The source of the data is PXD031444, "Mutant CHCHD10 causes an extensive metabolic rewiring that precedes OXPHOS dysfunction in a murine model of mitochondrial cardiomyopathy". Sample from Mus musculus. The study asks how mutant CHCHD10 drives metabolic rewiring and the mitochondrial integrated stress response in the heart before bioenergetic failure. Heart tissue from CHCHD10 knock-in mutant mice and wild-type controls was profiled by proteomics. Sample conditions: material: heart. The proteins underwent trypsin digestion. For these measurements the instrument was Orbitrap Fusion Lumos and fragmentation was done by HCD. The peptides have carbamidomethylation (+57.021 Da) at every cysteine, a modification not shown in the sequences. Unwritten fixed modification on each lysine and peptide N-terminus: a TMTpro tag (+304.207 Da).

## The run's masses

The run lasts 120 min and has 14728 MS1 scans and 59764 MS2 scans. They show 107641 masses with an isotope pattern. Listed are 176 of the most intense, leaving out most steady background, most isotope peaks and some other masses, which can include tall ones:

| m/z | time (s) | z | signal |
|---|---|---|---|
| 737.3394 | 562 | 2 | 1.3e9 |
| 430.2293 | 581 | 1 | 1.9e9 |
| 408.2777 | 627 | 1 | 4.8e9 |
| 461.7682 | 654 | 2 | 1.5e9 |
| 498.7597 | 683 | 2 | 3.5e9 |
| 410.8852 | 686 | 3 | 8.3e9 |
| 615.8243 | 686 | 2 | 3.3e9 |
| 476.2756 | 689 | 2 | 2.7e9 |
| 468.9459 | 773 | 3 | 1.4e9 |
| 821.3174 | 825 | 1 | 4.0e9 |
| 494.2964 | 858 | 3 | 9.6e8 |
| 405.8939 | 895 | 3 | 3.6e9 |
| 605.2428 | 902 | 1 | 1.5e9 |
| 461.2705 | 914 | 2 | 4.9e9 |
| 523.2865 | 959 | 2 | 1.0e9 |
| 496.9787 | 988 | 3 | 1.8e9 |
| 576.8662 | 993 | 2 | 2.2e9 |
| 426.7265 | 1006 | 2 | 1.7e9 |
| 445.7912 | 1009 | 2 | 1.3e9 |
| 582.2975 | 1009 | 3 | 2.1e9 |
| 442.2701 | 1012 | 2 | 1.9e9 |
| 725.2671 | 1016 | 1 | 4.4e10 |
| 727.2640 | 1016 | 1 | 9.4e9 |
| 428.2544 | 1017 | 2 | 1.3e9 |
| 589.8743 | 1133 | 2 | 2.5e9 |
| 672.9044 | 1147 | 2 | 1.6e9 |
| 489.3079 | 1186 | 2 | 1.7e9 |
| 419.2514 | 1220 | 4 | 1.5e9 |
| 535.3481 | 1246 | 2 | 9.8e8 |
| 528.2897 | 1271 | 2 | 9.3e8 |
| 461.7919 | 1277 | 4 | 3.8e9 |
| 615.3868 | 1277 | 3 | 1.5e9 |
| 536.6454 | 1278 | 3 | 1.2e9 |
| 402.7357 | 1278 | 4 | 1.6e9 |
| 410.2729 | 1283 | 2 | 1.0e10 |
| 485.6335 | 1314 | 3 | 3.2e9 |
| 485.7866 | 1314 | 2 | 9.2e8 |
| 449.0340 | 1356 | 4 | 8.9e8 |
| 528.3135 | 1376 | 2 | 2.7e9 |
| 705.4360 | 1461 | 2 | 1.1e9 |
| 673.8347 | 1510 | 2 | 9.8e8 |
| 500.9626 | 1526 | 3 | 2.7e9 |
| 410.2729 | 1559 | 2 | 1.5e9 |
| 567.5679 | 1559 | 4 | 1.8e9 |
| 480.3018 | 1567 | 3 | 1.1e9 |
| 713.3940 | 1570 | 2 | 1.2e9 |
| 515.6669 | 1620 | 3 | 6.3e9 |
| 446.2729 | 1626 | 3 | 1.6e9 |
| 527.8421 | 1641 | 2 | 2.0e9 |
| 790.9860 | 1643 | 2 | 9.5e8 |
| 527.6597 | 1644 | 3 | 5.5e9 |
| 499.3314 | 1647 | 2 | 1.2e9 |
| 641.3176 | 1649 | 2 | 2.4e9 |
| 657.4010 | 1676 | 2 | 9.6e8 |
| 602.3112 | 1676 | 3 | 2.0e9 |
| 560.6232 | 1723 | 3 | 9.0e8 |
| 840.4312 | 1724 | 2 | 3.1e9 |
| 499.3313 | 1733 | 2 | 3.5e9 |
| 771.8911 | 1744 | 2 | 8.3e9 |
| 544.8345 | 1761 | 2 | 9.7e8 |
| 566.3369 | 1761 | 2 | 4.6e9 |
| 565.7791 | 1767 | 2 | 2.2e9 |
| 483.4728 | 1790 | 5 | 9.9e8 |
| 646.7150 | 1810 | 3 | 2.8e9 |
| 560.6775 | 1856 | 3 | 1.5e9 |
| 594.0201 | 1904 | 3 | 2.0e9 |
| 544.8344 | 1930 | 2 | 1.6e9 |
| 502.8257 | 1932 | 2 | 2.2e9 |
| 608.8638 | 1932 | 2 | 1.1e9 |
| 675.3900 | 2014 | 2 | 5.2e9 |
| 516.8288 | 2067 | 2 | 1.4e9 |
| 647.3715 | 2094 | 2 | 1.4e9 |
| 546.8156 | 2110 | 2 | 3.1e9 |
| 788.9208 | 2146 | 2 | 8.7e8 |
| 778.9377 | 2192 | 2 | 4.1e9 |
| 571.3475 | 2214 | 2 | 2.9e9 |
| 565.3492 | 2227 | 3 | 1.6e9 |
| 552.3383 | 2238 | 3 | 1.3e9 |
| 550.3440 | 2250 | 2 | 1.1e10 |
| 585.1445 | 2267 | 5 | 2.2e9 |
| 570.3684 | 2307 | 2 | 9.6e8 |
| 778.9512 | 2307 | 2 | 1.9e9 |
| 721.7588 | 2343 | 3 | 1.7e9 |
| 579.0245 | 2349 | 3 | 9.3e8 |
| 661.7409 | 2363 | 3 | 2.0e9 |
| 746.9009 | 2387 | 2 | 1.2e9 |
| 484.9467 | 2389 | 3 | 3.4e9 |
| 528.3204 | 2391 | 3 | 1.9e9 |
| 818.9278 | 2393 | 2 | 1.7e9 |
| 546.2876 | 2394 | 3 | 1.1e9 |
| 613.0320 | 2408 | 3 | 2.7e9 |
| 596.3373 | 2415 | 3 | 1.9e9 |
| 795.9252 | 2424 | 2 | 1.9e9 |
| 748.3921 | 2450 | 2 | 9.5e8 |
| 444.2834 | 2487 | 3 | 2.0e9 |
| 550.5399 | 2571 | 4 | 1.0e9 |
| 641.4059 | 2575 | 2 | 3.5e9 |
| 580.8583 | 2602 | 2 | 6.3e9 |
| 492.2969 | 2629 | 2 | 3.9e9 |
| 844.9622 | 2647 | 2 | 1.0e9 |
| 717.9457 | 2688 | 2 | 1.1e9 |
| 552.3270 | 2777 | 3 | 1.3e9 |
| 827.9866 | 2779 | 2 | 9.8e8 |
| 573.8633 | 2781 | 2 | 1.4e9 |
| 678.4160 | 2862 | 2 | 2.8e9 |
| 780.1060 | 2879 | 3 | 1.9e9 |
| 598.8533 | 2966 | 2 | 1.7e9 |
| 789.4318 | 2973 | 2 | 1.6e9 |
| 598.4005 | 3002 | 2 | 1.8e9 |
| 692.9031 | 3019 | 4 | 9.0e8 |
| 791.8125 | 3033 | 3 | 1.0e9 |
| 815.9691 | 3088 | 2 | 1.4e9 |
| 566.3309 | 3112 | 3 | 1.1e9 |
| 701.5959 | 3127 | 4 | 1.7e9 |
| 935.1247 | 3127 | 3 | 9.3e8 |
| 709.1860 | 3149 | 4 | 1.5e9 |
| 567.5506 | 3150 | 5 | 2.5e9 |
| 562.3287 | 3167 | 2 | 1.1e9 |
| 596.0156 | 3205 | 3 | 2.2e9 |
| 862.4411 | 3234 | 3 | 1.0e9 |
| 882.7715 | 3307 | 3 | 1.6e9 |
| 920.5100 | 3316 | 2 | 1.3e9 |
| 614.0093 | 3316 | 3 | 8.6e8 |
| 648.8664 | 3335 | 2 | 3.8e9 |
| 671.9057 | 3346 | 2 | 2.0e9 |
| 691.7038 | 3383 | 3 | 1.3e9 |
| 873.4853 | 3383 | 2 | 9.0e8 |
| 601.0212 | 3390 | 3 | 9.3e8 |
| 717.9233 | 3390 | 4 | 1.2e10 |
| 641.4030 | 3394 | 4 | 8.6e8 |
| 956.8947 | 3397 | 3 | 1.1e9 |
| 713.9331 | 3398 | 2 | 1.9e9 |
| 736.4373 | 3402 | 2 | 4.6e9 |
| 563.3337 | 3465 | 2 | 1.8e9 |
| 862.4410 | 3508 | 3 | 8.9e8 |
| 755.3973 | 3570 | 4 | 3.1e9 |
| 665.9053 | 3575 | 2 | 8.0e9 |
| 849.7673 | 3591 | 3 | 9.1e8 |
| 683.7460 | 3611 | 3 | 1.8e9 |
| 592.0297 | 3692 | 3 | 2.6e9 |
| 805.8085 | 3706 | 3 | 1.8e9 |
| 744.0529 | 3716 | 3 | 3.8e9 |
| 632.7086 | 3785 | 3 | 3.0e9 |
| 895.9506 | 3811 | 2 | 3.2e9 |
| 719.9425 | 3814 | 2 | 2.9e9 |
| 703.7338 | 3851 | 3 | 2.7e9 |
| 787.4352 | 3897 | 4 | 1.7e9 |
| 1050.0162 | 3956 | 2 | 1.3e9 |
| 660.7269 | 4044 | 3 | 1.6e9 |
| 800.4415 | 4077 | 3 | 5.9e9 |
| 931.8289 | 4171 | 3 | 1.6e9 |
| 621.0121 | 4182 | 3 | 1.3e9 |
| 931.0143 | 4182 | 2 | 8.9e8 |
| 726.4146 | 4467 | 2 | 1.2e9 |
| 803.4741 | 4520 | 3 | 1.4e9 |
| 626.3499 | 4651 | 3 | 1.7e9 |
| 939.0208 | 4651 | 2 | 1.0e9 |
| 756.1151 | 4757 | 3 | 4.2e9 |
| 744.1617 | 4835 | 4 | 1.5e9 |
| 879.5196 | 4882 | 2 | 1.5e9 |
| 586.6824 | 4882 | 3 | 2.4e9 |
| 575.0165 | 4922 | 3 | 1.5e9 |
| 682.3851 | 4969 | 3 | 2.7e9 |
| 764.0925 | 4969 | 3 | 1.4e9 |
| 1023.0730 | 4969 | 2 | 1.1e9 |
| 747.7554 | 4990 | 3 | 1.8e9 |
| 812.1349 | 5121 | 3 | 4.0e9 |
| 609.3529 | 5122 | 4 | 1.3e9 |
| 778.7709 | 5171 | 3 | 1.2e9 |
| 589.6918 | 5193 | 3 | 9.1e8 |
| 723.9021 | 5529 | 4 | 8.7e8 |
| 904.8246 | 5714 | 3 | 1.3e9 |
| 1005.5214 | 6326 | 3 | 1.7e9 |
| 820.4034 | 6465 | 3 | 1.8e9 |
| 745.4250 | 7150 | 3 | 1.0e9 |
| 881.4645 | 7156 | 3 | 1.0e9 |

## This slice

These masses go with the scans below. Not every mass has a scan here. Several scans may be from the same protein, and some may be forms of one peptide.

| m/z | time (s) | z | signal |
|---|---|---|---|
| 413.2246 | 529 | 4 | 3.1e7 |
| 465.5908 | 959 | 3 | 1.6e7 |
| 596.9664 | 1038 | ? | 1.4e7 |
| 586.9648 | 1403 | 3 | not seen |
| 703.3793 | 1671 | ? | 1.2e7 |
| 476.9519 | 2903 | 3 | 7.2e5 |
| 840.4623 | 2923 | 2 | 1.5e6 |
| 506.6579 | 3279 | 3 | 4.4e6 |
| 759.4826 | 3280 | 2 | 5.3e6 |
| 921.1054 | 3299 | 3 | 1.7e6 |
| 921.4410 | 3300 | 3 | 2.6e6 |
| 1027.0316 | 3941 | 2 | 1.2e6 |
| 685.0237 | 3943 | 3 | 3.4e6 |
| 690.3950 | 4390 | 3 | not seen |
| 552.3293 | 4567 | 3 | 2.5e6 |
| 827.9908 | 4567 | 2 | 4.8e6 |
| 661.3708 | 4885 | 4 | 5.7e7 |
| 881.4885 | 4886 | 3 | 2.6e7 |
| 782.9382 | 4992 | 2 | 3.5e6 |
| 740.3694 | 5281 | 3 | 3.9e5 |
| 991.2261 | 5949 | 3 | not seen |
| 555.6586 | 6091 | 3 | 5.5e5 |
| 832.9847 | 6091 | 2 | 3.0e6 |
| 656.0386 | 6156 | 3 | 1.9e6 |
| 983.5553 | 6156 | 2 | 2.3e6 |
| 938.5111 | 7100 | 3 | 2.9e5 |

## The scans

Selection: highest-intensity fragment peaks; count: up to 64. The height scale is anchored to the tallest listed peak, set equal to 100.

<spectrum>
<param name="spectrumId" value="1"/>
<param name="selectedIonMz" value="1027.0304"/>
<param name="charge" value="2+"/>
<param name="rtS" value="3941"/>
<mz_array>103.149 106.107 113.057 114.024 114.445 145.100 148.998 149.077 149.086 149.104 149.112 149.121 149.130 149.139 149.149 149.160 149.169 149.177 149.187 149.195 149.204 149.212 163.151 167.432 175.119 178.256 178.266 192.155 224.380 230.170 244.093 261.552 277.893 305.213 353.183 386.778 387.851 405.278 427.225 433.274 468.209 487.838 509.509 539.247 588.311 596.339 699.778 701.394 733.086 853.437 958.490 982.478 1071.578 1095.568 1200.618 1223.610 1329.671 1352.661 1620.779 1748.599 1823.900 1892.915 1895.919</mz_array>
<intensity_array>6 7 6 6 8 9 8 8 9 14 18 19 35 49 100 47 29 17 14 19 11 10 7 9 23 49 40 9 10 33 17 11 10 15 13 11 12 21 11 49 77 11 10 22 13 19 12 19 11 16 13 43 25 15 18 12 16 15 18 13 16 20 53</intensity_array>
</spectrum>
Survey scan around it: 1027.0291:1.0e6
Explained peaks: y1 = 175.12, whole tag = 305.21, a1 = 405.28, b1 = 433.27, y5 = 588.31, b2 = 596.34, y6 = 701.39, b4 = 853.44, y8 = 958.49, b5 = 982.48, y9 = 1071.58, b6 = 1095.57, y10 = 1200.62, b7 = 1223.61, y11 = 1329.67, b8 = 1352.66, y13 = 1620.78
Candidate peptides:
#1 QYQEEIQELNEVAR | almost certain

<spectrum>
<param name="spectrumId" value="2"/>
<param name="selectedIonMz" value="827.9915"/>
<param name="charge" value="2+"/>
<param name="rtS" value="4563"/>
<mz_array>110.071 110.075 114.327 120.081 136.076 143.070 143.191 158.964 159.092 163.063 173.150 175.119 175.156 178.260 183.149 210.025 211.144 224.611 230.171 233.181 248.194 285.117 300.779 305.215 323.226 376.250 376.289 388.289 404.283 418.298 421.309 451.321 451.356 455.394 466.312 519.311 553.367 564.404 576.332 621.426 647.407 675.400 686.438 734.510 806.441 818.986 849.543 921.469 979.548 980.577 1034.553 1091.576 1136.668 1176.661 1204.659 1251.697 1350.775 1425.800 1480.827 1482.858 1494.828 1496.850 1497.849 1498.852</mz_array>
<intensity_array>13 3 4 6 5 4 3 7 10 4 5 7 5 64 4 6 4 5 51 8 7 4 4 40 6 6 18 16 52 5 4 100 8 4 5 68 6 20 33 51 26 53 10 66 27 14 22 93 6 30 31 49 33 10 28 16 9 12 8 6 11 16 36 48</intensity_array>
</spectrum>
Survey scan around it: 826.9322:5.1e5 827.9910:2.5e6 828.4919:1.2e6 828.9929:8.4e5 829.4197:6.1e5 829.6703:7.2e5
Explained peaks: whole tag = 305.22, a1 = 376.29, b1 = 404.28, y1 = 451.32, b2 = 519.31, y2 = 564.40, b3 = 576.33, y3 = 621.43, a4 = 647.41, b4 = 675.40, y4 = 734.51, b5 = 806.44, precursor-H2O^2 = 818.99, y5 = 849.54, b6 = 921.47, y6 = 980.58, b7 = 1034.55, b8 = 1091.58, y8 = 1136.67, a9 = 1176.66, b9 = 1204.66, y9 = 1251.70
Candidate peptides:
#1 VDGVMDLGIK | almost certain

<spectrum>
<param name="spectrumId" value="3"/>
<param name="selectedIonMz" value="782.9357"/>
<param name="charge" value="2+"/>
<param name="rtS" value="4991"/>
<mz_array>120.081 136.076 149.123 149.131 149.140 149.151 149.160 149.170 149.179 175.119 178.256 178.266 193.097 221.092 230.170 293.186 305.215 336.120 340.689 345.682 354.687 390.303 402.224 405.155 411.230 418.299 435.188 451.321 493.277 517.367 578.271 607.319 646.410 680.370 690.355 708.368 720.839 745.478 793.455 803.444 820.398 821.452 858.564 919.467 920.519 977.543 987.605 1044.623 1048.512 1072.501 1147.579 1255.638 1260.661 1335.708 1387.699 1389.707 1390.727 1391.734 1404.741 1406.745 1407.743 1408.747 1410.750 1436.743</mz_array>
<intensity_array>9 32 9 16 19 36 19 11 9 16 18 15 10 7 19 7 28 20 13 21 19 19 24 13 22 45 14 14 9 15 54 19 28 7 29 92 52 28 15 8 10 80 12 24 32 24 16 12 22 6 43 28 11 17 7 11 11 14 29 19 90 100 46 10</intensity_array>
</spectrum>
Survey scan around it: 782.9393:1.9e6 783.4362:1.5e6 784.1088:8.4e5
Explained peaks: y1 = 175.12, whole tag = 305.22, a1 = 390.30, y3-NH3 = 405.16, b1 = 418.30, b2 = 517.37, y5 = 578.27, b3 = 646.41, b4 = 745.48, y7 = 820.40, b5 = 858.56, y8 = 919.47, b6 = 987.61, b7 = 1044.62, y9 = 1048.51, y10 = 1147.58
Candidate peptides:
#1 LVEVLEGVCSR | highly likely

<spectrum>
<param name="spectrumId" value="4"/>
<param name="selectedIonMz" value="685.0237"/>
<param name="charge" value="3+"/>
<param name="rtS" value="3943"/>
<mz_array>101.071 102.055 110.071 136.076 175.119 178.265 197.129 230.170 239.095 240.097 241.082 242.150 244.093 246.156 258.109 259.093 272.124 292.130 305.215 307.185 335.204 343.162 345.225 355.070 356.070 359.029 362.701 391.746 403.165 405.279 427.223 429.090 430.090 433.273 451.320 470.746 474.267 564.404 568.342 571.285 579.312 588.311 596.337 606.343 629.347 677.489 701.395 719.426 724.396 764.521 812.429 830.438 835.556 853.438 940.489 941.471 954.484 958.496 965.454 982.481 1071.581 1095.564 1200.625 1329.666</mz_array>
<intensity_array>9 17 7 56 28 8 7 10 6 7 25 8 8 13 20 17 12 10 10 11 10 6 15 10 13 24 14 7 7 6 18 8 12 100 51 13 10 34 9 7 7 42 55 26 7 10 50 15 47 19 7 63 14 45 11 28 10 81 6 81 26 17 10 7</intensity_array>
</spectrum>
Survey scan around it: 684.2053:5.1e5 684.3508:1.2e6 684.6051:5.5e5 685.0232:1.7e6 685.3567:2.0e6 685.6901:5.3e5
Same neutral mass as scan 1, at another charge and at about the same time. Shared peaks include that scan's b6, y1, y5, y6, y8, y9, y10 and y11.
Explained peaks: imm. Q = 101.07, imm. E = 102.06, imm. Y = 136.08, y1 = 175.12, QE-H2O internal = 240.10, EE-H2O internal = 241.08, IQ internal = 242.15, NE internal = 244.09, y2 = 246.16, QE internal = 258.11, EE internal = 259.09, YQ internal = 292.13, whole tag = 305.22, NEV internal = 343.16, y3 = 345.23, a1 = 405.28, b1 = 433.27, y8-H2O^2 = 470.75, y4 = 474.27, a2 = 568.34, y5-NH3 = 571.29, b2-NH3 = 579.31, y5 = 588.31, b2 = 596.34, y6 = 701.40, b3 = 724.40, y7-H2O = 812.43, y7 = 830.44, b4 = 853.44, y8-H2O = 940.49, y8-NH3 = 941.47, a5 = 954.48, y8 = 958.50, b5-NH3 = 965.45, b5 = 982.48, y9 = 1071.58, b6 = 1095.56, y10 = 1200.63, y11 = 1329.67
Candidate peptides:
#1 QYQEEIQELNEVAR | almost certain

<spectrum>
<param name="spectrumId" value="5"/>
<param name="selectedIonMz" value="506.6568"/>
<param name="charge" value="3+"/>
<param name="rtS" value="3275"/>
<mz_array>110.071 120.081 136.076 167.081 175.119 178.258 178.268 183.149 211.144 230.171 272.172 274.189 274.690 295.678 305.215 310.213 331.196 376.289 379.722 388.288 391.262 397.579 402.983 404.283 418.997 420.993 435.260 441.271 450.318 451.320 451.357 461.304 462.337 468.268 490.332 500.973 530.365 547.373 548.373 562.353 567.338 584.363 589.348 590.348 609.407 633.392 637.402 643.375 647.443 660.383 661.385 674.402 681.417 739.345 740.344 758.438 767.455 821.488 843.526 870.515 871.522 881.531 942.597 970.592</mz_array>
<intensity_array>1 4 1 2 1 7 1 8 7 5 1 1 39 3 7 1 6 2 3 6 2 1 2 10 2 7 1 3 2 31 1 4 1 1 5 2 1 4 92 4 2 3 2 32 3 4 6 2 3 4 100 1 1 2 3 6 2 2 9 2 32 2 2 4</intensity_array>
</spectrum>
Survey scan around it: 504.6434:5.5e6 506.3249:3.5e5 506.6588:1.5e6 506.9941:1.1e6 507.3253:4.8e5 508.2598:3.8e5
Explained peaks: PL-CO internal = 183.15, PL internal = 211.14, y2^2 = 274.69, whole tag = 305.22, y6^3 = 310.21, a1 = 376.29, b1 = 404.28, y1 = 451.32, b2 = 461.30, y2-H2O = 530.37, y2 = 548.37, a3 = 562.35, b3 = 590.35, a4 = 633.39, b4-H2O = 643.38, y3 = 647.44, b4 = 661.39, b5 = 758.44, a6 = 843.53, b6 = 871.52, a7 = 942.60, b7 = 970.59
Candidate peptides:
#1 VGEAPLVPK | almost certain

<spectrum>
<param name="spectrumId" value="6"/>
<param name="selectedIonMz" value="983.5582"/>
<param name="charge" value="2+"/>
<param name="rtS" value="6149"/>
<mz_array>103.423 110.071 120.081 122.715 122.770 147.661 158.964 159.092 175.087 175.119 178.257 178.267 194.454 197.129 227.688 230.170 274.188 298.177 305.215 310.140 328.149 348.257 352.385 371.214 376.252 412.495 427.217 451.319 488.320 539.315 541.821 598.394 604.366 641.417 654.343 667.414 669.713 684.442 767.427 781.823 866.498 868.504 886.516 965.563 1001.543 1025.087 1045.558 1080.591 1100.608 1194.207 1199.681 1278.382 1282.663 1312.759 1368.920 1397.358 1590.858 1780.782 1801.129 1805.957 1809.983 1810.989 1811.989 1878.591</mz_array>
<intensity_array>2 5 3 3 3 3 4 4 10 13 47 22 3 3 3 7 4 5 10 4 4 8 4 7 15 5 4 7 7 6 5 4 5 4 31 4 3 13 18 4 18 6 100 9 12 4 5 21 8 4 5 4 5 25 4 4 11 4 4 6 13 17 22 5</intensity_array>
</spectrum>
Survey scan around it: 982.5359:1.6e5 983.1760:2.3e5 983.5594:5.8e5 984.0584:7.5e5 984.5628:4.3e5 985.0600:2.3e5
Explained peaks: imm. W = 159.09, y1 = 175.12, PV internal = 197.13, y2 = 274.19, PVT internal = 298.18, whole tag = 305.22, a1 = 348.26, b1 = 376.25, y4 = 488.32, b2 = 539.32, b3 = 654.34, y6-NH3 = 667.41, y6 = 684.44, b4 = 767.43, b5 = 866.50, y7-H2O = 868.50, y7 = 886.52, b6 = 965.56, y8 = 1001.54, b7 = 1080.59, y9 = 1100.61, y10 = 1199.68, b8 = 1282.66, y11 = 1312.76, y13 = 1590.86
Candidate peptides:
#1 AYDLVVDW[Oxidation]PVTLVR | highly likely

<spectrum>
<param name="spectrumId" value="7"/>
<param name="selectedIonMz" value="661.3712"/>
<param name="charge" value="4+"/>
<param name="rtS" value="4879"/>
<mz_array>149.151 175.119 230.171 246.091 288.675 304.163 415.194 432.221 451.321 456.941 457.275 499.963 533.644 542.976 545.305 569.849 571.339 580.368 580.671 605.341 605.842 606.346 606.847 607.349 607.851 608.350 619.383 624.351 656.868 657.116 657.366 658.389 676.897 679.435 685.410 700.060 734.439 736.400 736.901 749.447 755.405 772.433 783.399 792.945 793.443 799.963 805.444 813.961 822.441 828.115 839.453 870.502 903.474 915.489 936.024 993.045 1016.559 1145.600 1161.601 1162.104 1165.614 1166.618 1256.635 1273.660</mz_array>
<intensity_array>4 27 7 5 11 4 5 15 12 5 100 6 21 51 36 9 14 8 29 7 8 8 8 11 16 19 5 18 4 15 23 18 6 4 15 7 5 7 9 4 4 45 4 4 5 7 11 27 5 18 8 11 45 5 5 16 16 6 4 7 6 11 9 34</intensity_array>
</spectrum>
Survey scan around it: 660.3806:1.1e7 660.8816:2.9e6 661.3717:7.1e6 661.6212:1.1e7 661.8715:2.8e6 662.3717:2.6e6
Explained peaks: y1 = 175.12, MN internal = 246.09, b2^2 = 288.68, y2 = 304.16, y3-NH3 = 415.19, y3 = 432.22, b6^3 = 457.28, b7^3 = 499.96, b8^3 = 542.98, y4 = 545.31, b4-NH3^2 = 569.85, b9^3 = 580.67, b5-NH3^2 = 619.38, b10^3 = 624.35, precursor-H2O^4 = 656.87, precursor-NH3^4 = 657.12, precursor-NH3^4+i = 657.37, y5 = 658.39, b6-NH3^2 = 676.90, b6^2 = 685.41, b12^3 = 700.06, y6-NH3 = 755.41, y6 = 772.43, b8-NH3^2 = 805.44, b8^2 = 813.96, b9^2 = 870.50, y7 = 903.47, b10^2 = 936.02, b11^2 = 993.05, y8 = 1016.56, y9 = 1145.60, y10-NH3 = 1256.64, y10 = 1273.66
Candidate peptides:
#1 RDFKVDQEIMNIIQER | almost certain

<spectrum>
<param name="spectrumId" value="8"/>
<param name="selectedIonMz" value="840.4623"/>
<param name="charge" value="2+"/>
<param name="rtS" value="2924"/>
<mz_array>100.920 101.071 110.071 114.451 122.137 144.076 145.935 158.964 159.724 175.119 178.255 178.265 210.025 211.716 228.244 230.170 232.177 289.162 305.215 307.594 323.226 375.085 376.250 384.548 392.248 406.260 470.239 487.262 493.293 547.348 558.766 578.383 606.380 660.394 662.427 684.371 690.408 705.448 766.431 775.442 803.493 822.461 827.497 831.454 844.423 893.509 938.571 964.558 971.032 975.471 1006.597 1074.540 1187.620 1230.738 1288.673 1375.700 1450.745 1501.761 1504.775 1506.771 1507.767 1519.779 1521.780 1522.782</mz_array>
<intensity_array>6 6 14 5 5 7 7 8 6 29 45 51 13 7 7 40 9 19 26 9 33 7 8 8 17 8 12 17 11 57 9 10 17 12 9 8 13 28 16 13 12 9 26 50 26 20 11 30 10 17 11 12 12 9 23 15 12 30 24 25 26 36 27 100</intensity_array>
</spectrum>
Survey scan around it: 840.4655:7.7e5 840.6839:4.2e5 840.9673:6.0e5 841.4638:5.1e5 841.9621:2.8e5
Explained peaks: imm. Q = 101.07, y1 = 175.12, y2 = 289.16, whole tag = 305.22, b1 = 392.25, b2 = 493.29, a3 = 578.38, b3 = 606.38, b4 = 705.45, precursor-H2O^2 = 831.45, y7 = 844.42, b6 = 893.51, y8 = 975.47, b7 = 1006.60, y9 = 1074.54, y10 = 1187.62, y11 = 1288.67
Candidate peptides:
#1 STLVMGIQQENR | almost certain

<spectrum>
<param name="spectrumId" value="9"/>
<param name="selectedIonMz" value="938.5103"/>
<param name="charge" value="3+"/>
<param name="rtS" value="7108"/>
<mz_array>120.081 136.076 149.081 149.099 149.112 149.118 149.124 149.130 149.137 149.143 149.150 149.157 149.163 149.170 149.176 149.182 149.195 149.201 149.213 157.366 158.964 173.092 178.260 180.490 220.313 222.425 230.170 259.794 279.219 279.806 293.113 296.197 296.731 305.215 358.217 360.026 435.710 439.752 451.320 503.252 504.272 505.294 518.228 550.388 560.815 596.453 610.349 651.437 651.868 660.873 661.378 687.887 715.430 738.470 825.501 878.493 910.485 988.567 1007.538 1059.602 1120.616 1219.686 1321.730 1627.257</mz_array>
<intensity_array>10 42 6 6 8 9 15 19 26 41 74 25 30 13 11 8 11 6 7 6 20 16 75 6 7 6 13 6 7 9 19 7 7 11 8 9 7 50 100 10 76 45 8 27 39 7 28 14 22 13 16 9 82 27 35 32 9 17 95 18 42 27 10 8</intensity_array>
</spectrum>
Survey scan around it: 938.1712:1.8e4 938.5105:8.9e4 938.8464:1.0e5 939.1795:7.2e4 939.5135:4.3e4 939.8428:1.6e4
Explained peaks: imm. F = 120.08, imm. Y = 136.08, TA internal = 173.09, YE internal = 293.11, whole tag = 305.22, y1 = 451.32, EPLY internal = 503.25, b2 = 505.29, y2 = 550.39, y3 = 651.44, b4 = 715.43, y4 = 738.47, y5 = 825.50, b5 = 878.49, y6 = 988.57, b6 = 1007.54, y7 = 1059.60, b7 = 1120.62, b8 = 1219.69
Candidate peptides:
#1 AEPLYELVTATDFAYSSTVK | almost certain

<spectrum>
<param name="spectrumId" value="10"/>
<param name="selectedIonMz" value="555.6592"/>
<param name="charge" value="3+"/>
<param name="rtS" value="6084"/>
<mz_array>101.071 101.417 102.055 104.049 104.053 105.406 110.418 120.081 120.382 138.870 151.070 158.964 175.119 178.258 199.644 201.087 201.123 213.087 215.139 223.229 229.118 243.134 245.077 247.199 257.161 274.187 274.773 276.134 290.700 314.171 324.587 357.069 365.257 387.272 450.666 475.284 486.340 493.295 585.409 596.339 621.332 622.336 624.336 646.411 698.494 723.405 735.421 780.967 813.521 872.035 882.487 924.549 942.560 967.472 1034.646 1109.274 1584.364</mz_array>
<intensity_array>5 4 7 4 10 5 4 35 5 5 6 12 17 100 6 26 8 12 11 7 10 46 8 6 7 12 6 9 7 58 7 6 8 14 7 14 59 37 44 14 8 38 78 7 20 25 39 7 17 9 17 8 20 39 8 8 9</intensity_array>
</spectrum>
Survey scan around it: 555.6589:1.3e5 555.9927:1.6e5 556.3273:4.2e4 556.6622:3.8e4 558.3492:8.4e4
Explained peaks: imm. E = 102.06, imm. M = 104.05, y1 = 175.12, VE-CO internal = 201.12, VE internal = 229.12, ED internal = 245.08, y2-NH3 = 257.16, y2 = 274.19, y3 = 387.27, b2-H2O = 475.28, y4 = 486.34, b2 = 493.30, y5 = 585.41, a3 = 596.34, b3 = 624.34, y6 = 698.49, b4 = 723.41, y7 = 813.52, y8-H2O = 924.55, y8 = 942.56, b6 = 967.47
Candidate peptides:
#1 STMVEDLVVLVR | almost certain

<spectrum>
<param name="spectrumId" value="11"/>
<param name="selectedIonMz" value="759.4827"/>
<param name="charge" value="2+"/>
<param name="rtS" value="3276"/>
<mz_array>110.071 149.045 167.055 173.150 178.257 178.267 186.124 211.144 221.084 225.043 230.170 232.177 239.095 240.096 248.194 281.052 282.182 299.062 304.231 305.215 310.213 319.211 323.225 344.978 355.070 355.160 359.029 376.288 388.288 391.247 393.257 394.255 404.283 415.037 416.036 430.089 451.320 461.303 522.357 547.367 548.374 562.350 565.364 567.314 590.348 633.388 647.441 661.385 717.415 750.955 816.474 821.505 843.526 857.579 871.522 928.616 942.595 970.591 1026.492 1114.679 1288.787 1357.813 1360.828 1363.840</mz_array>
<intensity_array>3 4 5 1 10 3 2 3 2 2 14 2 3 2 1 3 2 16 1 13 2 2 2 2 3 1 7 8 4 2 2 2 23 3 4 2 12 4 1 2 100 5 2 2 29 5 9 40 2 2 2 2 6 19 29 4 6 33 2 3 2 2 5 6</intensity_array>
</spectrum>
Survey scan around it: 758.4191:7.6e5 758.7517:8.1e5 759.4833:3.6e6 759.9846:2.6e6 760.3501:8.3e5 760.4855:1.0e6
Same neutral mass as scan 5, in a different charge state and at about the same time. Recurring here: scan 5's b2, b3, b4, b6, b7, y1, y2 and y3.
Explained peaks: PL internal = 211.14, APL internal = 282.18, whole tag = 305.22, PLV internal = 310.21, GEAP internal = 355.16, a1 = 376.29, b1 = 404.28, y1 = 451.32, b2 = 461.30, y2 = 548.37, a3 = 562.35, b3 = 590.35, a4 = 633.39, y3 = 647.44, b4 = 661.39, a6 = 843.53, y5 = 857.58, b6 = 871.52, y6 = 928.62, a7 = 942.60, b7 = 970.59, y8 = 1114.68
Candidate peptides:
#1 VGEAPLVPK | almost certain

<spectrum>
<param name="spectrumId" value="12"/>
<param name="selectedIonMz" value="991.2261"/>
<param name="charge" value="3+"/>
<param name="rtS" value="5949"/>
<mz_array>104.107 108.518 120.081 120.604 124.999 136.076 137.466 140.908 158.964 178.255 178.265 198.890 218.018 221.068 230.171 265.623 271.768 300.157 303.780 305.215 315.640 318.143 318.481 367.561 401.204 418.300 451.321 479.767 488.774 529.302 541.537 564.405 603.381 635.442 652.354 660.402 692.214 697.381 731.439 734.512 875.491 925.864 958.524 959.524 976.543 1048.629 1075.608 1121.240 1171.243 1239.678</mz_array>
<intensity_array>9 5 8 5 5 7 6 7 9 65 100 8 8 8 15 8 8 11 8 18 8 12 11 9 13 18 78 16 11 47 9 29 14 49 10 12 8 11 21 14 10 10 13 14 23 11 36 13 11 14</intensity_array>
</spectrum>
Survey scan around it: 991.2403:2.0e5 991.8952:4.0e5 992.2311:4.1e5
Explained peaks: imm. Y = 136.08, ALD internal = 300.16, whole tag = 305.22, TALD internal = 401.20, b1 = 418.30, y1 = 451.32, y2 = 564.41, b3 = 603.38, y3 = 635.44, b4 = 660.40, b5 = 731.44, y4 = 734.51, b7 = 875.49, b8-H2O = 958.52, b8-H2O+i = 959.52, b8 = 976.54, y7 = 1048.63, b9 = 1075.61
Candidate peptides:
#1 IGQGASGTVYTALDIATGQEVAIK | almost certain

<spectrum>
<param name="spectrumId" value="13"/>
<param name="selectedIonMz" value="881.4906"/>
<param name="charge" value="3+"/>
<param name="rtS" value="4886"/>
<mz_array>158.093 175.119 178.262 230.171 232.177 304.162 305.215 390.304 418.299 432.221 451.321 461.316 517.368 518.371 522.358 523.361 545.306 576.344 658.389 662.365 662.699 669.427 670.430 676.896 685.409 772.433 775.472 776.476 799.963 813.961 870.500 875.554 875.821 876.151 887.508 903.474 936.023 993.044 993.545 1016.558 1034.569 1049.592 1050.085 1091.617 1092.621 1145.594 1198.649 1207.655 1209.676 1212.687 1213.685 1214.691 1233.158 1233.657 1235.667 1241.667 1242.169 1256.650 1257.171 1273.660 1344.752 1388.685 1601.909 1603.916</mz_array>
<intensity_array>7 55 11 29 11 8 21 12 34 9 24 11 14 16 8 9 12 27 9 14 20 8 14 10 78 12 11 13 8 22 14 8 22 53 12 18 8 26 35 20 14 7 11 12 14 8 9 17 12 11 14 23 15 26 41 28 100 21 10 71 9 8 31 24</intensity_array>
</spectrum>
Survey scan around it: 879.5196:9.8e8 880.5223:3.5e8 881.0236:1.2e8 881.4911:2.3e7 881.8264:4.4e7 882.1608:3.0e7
Same neutral mass as scan 7, in a different charge state and at about the same time. Recurring here: that scan's y3, y4, y5, y6, y7, y8, y9 and y10.
Explained peaks: y1-NH3 = 158.09, y1 = 175.12, y2 = 304.16, whole tag = 305.22, y3 = 432.22, b1 = 461.32, y4 = 545.31, b2 = 576.34, y5 = 658.39, b6-NH3^2 = 676.90, b6^2 = 685.41, y6 = 772.43, b8^2 = 813.96, b9^2 = 870.50, precursor-NH3^3 = 875.82, precursor-NH3^3+i = 876.15, y7 = 903.47, b10^2 = 936.02, b11^2 = 993.04, b11^2+i = 993.55, y8 = 1016.56, b12^2 = 1049.59, b12^2+i = 1050.09, y9 = 1145.59, y10 = 1273.66, y11 = 1388.69
Candidate peptides:
#1 RDFKVDQEIMNIIQER | almost certain

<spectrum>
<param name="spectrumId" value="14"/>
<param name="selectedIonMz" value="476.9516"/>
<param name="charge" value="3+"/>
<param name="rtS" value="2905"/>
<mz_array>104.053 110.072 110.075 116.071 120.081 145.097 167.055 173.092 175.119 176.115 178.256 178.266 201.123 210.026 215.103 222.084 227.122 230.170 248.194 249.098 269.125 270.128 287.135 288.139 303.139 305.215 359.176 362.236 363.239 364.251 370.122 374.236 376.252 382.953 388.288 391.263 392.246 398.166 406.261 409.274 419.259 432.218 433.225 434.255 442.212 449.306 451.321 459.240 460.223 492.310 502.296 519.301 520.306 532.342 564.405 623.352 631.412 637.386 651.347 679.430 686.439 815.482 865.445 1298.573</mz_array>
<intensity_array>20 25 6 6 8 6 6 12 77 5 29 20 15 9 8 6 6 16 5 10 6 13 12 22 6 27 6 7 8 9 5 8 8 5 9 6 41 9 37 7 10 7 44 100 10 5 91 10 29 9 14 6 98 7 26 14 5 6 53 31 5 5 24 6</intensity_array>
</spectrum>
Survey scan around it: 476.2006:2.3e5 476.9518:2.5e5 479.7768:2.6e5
Explained peaks: imm. M = 104.05, whole tag = 305.22, QMV internal = 359.18, a1 = 364.25, b1 = 392.25, y1 = 451.32, a2 = 492.31, b2-H2O = 502.30, y6^2 = 519.30, b2 = 520.31, y2 = 564.41, a3 = 623.35, b3 = 651.35, y3 = 679.43, b5 = 865.45
Candidate peptides:
#1 SQMVDLK | almost certain

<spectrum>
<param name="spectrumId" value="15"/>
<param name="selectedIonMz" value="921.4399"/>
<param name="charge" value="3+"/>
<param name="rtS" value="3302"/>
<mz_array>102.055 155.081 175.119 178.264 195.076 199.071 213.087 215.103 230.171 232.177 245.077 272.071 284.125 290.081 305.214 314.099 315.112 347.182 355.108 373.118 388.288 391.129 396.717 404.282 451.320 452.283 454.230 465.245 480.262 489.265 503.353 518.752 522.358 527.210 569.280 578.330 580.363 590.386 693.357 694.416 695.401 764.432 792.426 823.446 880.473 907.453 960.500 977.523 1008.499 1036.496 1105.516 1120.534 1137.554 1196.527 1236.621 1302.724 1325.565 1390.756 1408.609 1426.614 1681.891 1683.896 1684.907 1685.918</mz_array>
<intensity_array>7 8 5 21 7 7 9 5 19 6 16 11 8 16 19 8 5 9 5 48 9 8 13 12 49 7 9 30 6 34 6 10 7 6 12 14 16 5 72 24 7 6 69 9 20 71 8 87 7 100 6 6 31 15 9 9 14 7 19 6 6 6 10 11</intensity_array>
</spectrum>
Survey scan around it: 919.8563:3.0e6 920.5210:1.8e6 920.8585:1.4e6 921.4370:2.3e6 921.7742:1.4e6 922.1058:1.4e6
Explained peaks: imm. E = 102.06, PG internal = 155.08, DV internal = 215.10, DE internal = 245.08, EC-H2O internal = 272.07, PGE internal = 284.13, EC internal = 290.08, whole tag = 305.21, CPG internal = 315.11, CET-H2O internal = 373.12, CET internal = 391.13, y1 = 451.32, b1 = 465.25, y6-H2O^2 = 480.26, y6^2 = 489.27, PGENE internal = 527.21, y7^2 = 569.28, b2 = 578.33, y2 = 580.36, b3 = 693.36, a4 = 764.43, b4 = 792.43, y4 = 823.45, y5 = 880.47, b5 = 907.45, y6-NH3 = 960.50, y6 = 977.52, a6 = 1008.50, b6 = 1036.50, y7-NH3 = 1120.53, y7 = 1137.55, b7 = 1196.53, y8 = 1236.62, b8 = 1325.57, b9-H2O = 1408.61, b9 = 1426.61
Candidate peptides:
#1 CLDVDECETVVCPGENEK as its M+1 isotope | almost certain

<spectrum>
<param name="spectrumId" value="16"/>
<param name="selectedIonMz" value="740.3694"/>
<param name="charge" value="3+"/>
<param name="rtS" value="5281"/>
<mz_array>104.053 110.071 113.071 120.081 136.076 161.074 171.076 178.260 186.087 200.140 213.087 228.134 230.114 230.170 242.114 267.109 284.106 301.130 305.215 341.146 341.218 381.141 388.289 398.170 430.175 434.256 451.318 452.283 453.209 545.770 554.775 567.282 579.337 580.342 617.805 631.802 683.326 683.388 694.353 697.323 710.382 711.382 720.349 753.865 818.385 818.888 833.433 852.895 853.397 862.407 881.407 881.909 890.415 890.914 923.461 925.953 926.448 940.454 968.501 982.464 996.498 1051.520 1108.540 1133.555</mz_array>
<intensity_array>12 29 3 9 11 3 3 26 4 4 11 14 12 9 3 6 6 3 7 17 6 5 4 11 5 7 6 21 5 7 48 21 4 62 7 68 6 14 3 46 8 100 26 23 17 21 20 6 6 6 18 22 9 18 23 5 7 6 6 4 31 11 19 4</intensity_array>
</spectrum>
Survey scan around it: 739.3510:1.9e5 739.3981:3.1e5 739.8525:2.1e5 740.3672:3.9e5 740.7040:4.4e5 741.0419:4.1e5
Explained peaks: nothing assigned
Candidate peptides: no peptide assigned

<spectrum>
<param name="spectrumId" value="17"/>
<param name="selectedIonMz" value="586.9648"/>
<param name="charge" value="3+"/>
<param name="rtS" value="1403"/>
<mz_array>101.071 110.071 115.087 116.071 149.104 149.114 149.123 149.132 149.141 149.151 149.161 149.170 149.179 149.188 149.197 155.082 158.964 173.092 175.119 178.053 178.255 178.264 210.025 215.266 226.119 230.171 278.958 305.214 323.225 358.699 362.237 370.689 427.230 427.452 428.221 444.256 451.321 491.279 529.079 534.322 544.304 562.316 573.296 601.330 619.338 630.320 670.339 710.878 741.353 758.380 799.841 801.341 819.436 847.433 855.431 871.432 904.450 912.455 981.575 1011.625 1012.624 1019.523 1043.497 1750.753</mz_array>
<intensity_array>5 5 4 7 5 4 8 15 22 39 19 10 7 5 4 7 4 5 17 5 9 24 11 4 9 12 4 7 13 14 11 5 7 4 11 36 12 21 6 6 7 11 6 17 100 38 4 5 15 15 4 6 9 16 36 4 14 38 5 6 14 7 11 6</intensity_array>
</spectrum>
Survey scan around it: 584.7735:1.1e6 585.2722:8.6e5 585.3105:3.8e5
Explained peaks: imm. Q = 101.07, GP internal = 155.08, y1 = 175.12, PQ internal = 226.12, whole tag = 305.21, b1 = 362.24, y7-H2O^2 = 370.69, y4-NH3 = 427.23, y8^2 = 428.22, y4 = 444.26, b2 = 491.28, a3 = 534.32, b3-H2O = 544.30, b3 = 562.32, y5 = 573.30, b4-H2O = 601.33, b4 = 619.34, y6 = 630.32, y7-NH3 = 741.35, y7 = 758.38, a6 = 819.44, b6 = 847.43, y8 = 855.43, b7 = 904.45, y9 = 912.46, y10 = 1043.50
Candidate peptides:
#1 GEAGPMGPQGEP[Oxidation]GVR | more likely than not

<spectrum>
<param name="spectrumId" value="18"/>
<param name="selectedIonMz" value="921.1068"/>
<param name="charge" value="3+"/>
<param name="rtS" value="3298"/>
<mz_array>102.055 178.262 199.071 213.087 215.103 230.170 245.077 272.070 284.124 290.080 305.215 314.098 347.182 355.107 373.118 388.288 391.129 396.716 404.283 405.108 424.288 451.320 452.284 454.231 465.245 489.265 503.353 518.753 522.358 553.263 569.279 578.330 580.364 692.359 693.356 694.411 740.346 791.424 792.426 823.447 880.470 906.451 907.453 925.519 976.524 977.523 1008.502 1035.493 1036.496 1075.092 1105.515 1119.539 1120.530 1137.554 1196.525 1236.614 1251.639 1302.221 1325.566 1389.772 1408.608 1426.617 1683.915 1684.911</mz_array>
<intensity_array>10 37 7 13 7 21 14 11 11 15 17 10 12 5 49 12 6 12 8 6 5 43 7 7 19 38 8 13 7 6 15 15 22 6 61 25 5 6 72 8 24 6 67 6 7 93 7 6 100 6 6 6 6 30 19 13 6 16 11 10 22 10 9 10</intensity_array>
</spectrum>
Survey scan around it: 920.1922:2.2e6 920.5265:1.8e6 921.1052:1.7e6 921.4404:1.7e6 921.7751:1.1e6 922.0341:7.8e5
Explained peaks: imm. E = 102.06, DV internal = 215.10, DE internal = 245.08, EC-H2O internal = 272.07, PGE internal = 284.12, EC internal = 290.08, whole tag = 305.22, CET-H2O internal = 373.12, CET internal = 391.13, DEC internal = 405.11, y1 = 451.32, b1 = 465.25, y6^2 = 489.27, y7^2 = 569.28, b2 = 578.33, y2 = 580.36, b3 = 693.36, y3 = 694.41, b4 = 792.43, y4 = 823.45, y5 = 880.47, b5 = 907.45, y6 = 977.52, a6 = 1008.50, b6 = 1036.50, y7-H2O = 1119.54, y7-NH3 = 1120.53, y7 = 1137.55, b7 = 1196.53, y8 = 1236.61, b8 = 1325.57, b9-H2O = 1408.61, b9 = 1426.62
Candidate peptides:
#1 CLDVDECETVVCPGENEK | almost certain

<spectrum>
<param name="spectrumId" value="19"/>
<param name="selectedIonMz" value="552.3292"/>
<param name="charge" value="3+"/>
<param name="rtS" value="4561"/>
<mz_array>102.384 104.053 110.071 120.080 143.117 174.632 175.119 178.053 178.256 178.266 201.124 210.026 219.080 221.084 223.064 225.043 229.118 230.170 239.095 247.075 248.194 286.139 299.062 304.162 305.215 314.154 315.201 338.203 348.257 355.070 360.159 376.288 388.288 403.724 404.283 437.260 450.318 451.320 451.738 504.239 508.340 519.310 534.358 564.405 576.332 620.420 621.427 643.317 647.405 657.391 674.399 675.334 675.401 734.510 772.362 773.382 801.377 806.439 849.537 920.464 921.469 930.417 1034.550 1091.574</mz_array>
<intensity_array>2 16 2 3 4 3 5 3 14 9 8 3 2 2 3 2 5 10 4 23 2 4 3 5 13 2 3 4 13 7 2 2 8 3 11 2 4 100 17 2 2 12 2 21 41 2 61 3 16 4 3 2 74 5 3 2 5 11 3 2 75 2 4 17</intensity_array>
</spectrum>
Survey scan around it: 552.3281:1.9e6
Same neutral mass as scan 2, at another charge and at about the same time. Shared peaks include that scan's b6, b7, b8, y1, y2, y3, y4 and y5.
Explained peaks: imm. M = 104.05, DL-CO internal = 201.12, MD-CO internal = 219.08, DL internal = 229.12, MD internal = 247.08, DLG internal = 286.14, whole tag = 305.22, MDL internal = 360.16, a1 = 376.29, b1 = 404.28, y1 = 451.32, b2 = 519.31, y2 = 564.41, b3 = 576.33, y3 = 621.43, a4 = 647.41, b4-H2O = 657.39, b4 = 675.40, y4 = 734.51, b5 = 806.44, y5 = 849.54, b6 = 921.47, b7 = 1034.55, b8 = 1091.57
Candidate peptides:
#1 VDGVMDLGIK | almost certain

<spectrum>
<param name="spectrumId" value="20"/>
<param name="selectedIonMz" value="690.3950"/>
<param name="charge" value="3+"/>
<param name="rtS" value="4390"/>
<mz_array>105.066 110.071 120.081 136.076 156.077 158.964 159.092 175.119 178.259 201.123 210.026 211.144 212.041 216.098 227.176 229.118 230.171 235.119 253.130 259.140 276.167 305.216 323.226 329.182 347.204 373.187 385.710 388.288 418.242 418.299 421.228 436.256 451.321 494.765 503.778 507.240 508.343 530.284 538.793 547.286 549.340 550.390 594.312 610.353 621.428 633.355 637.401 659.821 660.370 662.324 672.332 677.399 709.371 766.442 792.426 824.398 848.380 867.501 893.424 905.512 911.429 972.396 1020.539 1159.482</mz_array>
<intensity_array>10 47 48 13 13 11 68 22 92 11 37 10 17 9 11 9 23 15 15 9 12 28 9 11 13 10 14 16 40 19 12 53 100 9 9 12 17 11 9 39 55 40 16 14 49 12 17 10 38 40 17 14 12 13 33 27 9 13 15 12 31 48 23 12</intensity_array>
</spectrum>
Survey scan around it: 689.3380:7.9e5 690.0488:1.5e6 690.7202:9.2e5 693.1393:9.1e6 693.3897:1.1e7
Explained peaks: whole tag = 305.22, b1 = 418.30, y1 = 451.32, b2 = 549.34, y2 = 550.39, y3 = 621.43, b3-NH3 = 660.37, b3 = 677.40, b4 = 792.43, b5 = 905.51, b6 = 1020.54
Candidate peptides:
#1 LMQDLDNNSIAVK | highly likely

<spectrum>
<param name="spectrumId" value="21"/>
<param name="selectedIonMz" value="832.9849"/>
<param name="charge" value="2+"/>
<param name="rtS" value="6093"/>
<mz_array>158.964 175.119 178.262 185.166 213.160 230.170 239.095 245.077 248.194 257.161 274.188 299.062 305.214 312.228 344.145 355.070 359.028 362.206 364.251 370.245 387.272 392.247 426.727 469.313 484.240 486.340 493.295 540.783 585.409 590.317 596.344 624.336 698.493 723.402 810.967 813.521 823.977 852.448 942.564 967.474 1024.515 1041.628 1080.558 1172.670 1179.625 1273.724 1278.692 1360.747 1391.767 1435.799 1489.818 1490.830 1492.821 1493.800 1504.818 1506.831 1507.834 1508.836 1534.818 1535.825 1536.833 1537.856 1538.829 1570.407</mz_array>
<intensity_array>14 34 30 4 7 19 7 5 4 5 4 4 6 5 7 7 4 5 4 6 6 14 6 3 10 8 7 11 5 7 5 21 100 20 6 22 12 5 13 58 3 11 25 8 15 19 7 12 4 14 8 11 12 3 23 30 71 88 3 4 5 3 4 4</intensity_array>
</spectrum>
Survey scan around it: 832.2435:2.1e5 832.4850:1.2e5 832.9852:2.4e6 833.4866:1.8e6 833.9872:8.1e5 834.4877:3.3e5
The same neutral mass as scan 10, in a different charge state and at about the same time. Shared peaks include that scan's y1, y2, y3, y4, y5, y6, y7 and y8.
Explained peaks: y1 = 175.12, LV-CO internal = 185.17, LV internal = 213.16, ED internal = 245.08, y2-NH3 = 257.16, y2 = 274.19, whole tag = 305.21, LVV internal = 312.23, VED internal = 344.15, a1 = 364.25, y3-NH3 = 370.25, y3 = 387.27, b1 = 392.25, y4-NH3 = 469.31, y4 = 486.34, b2 = 493.30, y5 = 585.41, a3 = 596.34, b3 = 624.34, y6 = 698.49, b4 = 723.40, y7 = 813.52, precursor-H2O^2 = 823.98, b5 = 852.45, y8 = 942.56, b6 = 967.47, y9 = 1041.63, b7 = 1080.56, y10 = 1172.67, b8 = 1179.63, y11 = 1273.72, b9 = 1278.69, b10 = 1391.77
Candidate peptides:
#1 STMVEDLVVLVR | almost certain

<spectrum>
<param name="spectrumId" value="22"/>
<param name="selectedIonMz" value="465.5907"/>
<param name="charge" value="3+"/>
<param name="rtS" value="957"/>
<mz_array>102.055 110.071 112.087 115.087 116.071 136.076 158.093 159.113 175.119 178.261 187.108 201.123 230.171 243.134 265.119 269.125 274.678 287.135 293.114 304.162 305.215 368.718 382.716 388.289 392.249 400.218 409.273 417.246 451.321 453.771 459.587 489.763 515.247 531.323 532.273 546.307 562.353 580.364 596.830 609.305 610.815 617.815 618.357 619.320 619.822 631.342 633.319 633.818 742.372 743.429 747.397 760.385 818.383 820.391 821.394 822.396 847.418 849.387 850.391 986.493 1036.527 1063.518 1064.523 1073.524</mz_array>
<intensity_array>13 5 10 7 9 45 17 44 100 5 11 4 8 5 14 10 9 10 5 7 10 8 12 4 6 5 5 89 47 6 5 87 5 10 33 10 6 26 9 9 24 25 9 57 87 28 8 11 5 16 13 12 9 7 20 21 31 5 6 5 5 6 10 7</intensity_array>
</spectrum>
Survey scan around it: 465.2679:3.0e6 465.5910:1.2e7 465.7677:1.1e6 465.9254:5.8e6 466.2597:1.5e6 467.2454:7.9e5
Explained peaks: imm. E = 102.06, imm. R-NH3 = 112.09, y1-NH3 = 158.09, y1 = 175.12, LE internal = 243.13, b2^2 = 274.68, y2-NH3 = 287.14, y2 = 304.16, whole tag = 305.22, b4^2 = 382.72, b1 = 392.25, y3-NH3 = 400.22, y3 = 417.25, precursor-H2O^3 = 459.59, b6^2 = 489.76, y4-NH3 = 515.25, b2-NH3 = 531.32, y4 = 532.27, b7^2 = 546.31, b3-NH3 = 618.36, y5 = 631.34, y6-H2O = 742.37, b4-NH3 = 747.40, y6 = 760.39, y7 = 847.42, y8-NH3 = 986.49
Candidate peptides:
#1 SRSEVDLER | almost certain

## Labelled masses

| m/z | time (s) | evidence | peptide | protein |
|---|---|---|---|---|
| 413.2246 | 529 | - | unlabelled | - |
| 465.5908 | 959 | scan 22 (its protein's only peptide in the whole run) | SRSEVDLER | Gmpr (rests on one peptide) |
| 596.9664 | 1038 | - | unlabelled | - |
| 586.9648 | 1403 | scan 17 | GEAGPMGPQGEP[Oxidation]GVR (uncertain) | C1qtnf9, if the peptide is right |
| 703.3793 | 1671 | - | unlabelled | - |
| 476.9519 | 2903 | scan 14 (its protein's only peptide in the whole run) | SQMVDLK | Fbxo6 (rests on one peptide) |
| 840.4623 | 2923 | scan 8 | STLVMGIQQENR | Fgfr1op2 |
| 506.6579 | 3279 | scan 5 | VGEAPLVPK | C1qtnf9 |
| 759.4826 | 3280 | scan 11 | VGEAPLVPK | C1qtnf9 |
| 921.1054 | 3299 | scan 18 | CLDVDECETVVCPGENEK | Creld1 |
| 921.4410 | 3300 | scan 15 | CLDVDECETVVCPGENEK as its M+1 isotope | Creld1 |
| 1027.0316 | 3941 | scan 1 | QYQEEIQELNEVAR | Fgfr1op2 |
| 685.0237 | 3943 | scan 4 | QYQEEIQELNEVAR | Fgfr1op2 |
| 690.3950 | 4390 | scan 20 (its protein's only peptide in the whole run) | LMQDLDNNSIAVK | Pcm1 (rests on one peptide) |
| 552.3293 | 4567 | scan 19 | VDGVMDLGIK | C8b |
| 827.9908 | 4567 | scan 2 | VDGVMDLGIK | C8b |
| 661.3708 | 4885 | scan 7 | RDFKVDQEIMNIIQER | Ndufb10 |
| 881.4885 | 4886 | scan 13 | RDFKVDQEIMNIIQER | Ndufb10 |
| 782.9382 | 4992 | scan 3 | LVEVLEGVCSR | Creld1 |
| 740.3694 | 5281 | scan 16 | unlabelled | - |
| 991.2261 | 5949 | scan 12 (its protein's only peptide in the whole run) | IGQGASGTVYTALDIATGQEVAIK | Pak3 (rests on one peptide) |
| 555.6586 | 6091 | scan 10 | STMVEDLVVLVR | C8b |
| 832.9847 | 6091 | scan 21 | STMVEDLVVLVR | C8b |
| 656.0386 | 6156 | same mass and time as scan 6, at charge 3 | AYDLVVDW[Oxidation]PVTLVR | Ndufb10 |
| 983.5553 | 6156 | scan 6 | AYDLVVDW[Oxidation]PVTLVR | Ndufb10 |
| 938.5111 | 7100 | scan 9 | AEPLYELVTATDFAYSSTVK | C8b |

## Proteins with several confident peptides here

- Scans 1, 4 and 8: 2 peptides of FGFR1 oncogene partner 2 homolog (Fgfr1op2, Q9CRA9). These scans cover residues 45-58 and 63-74 of its 253 residues.
- Scans 2, 9, 10, 19 and 21: 3 peptides of Complement component C8 beta chain (C8b, Q8BH35). These scans cover residues 259-268, 416-427 and 466-485 of its 589 residues.
- Scans 3, 15 and 18: 2 peptides of Protein disulfide isomerase Creld1 (Creld1, Q91XD7). These scans cover residues 90-100 and 303-320 of its 420 residues.
- Scans 6, 7 and 13: 2 peptides of NADH dehydrogenase [ubiquinone] 1 beta subcomplex subunit 10 (Ndufb10, Q9DCS9). These scans cover residues 36-49 and 94-109 of its 176 residues.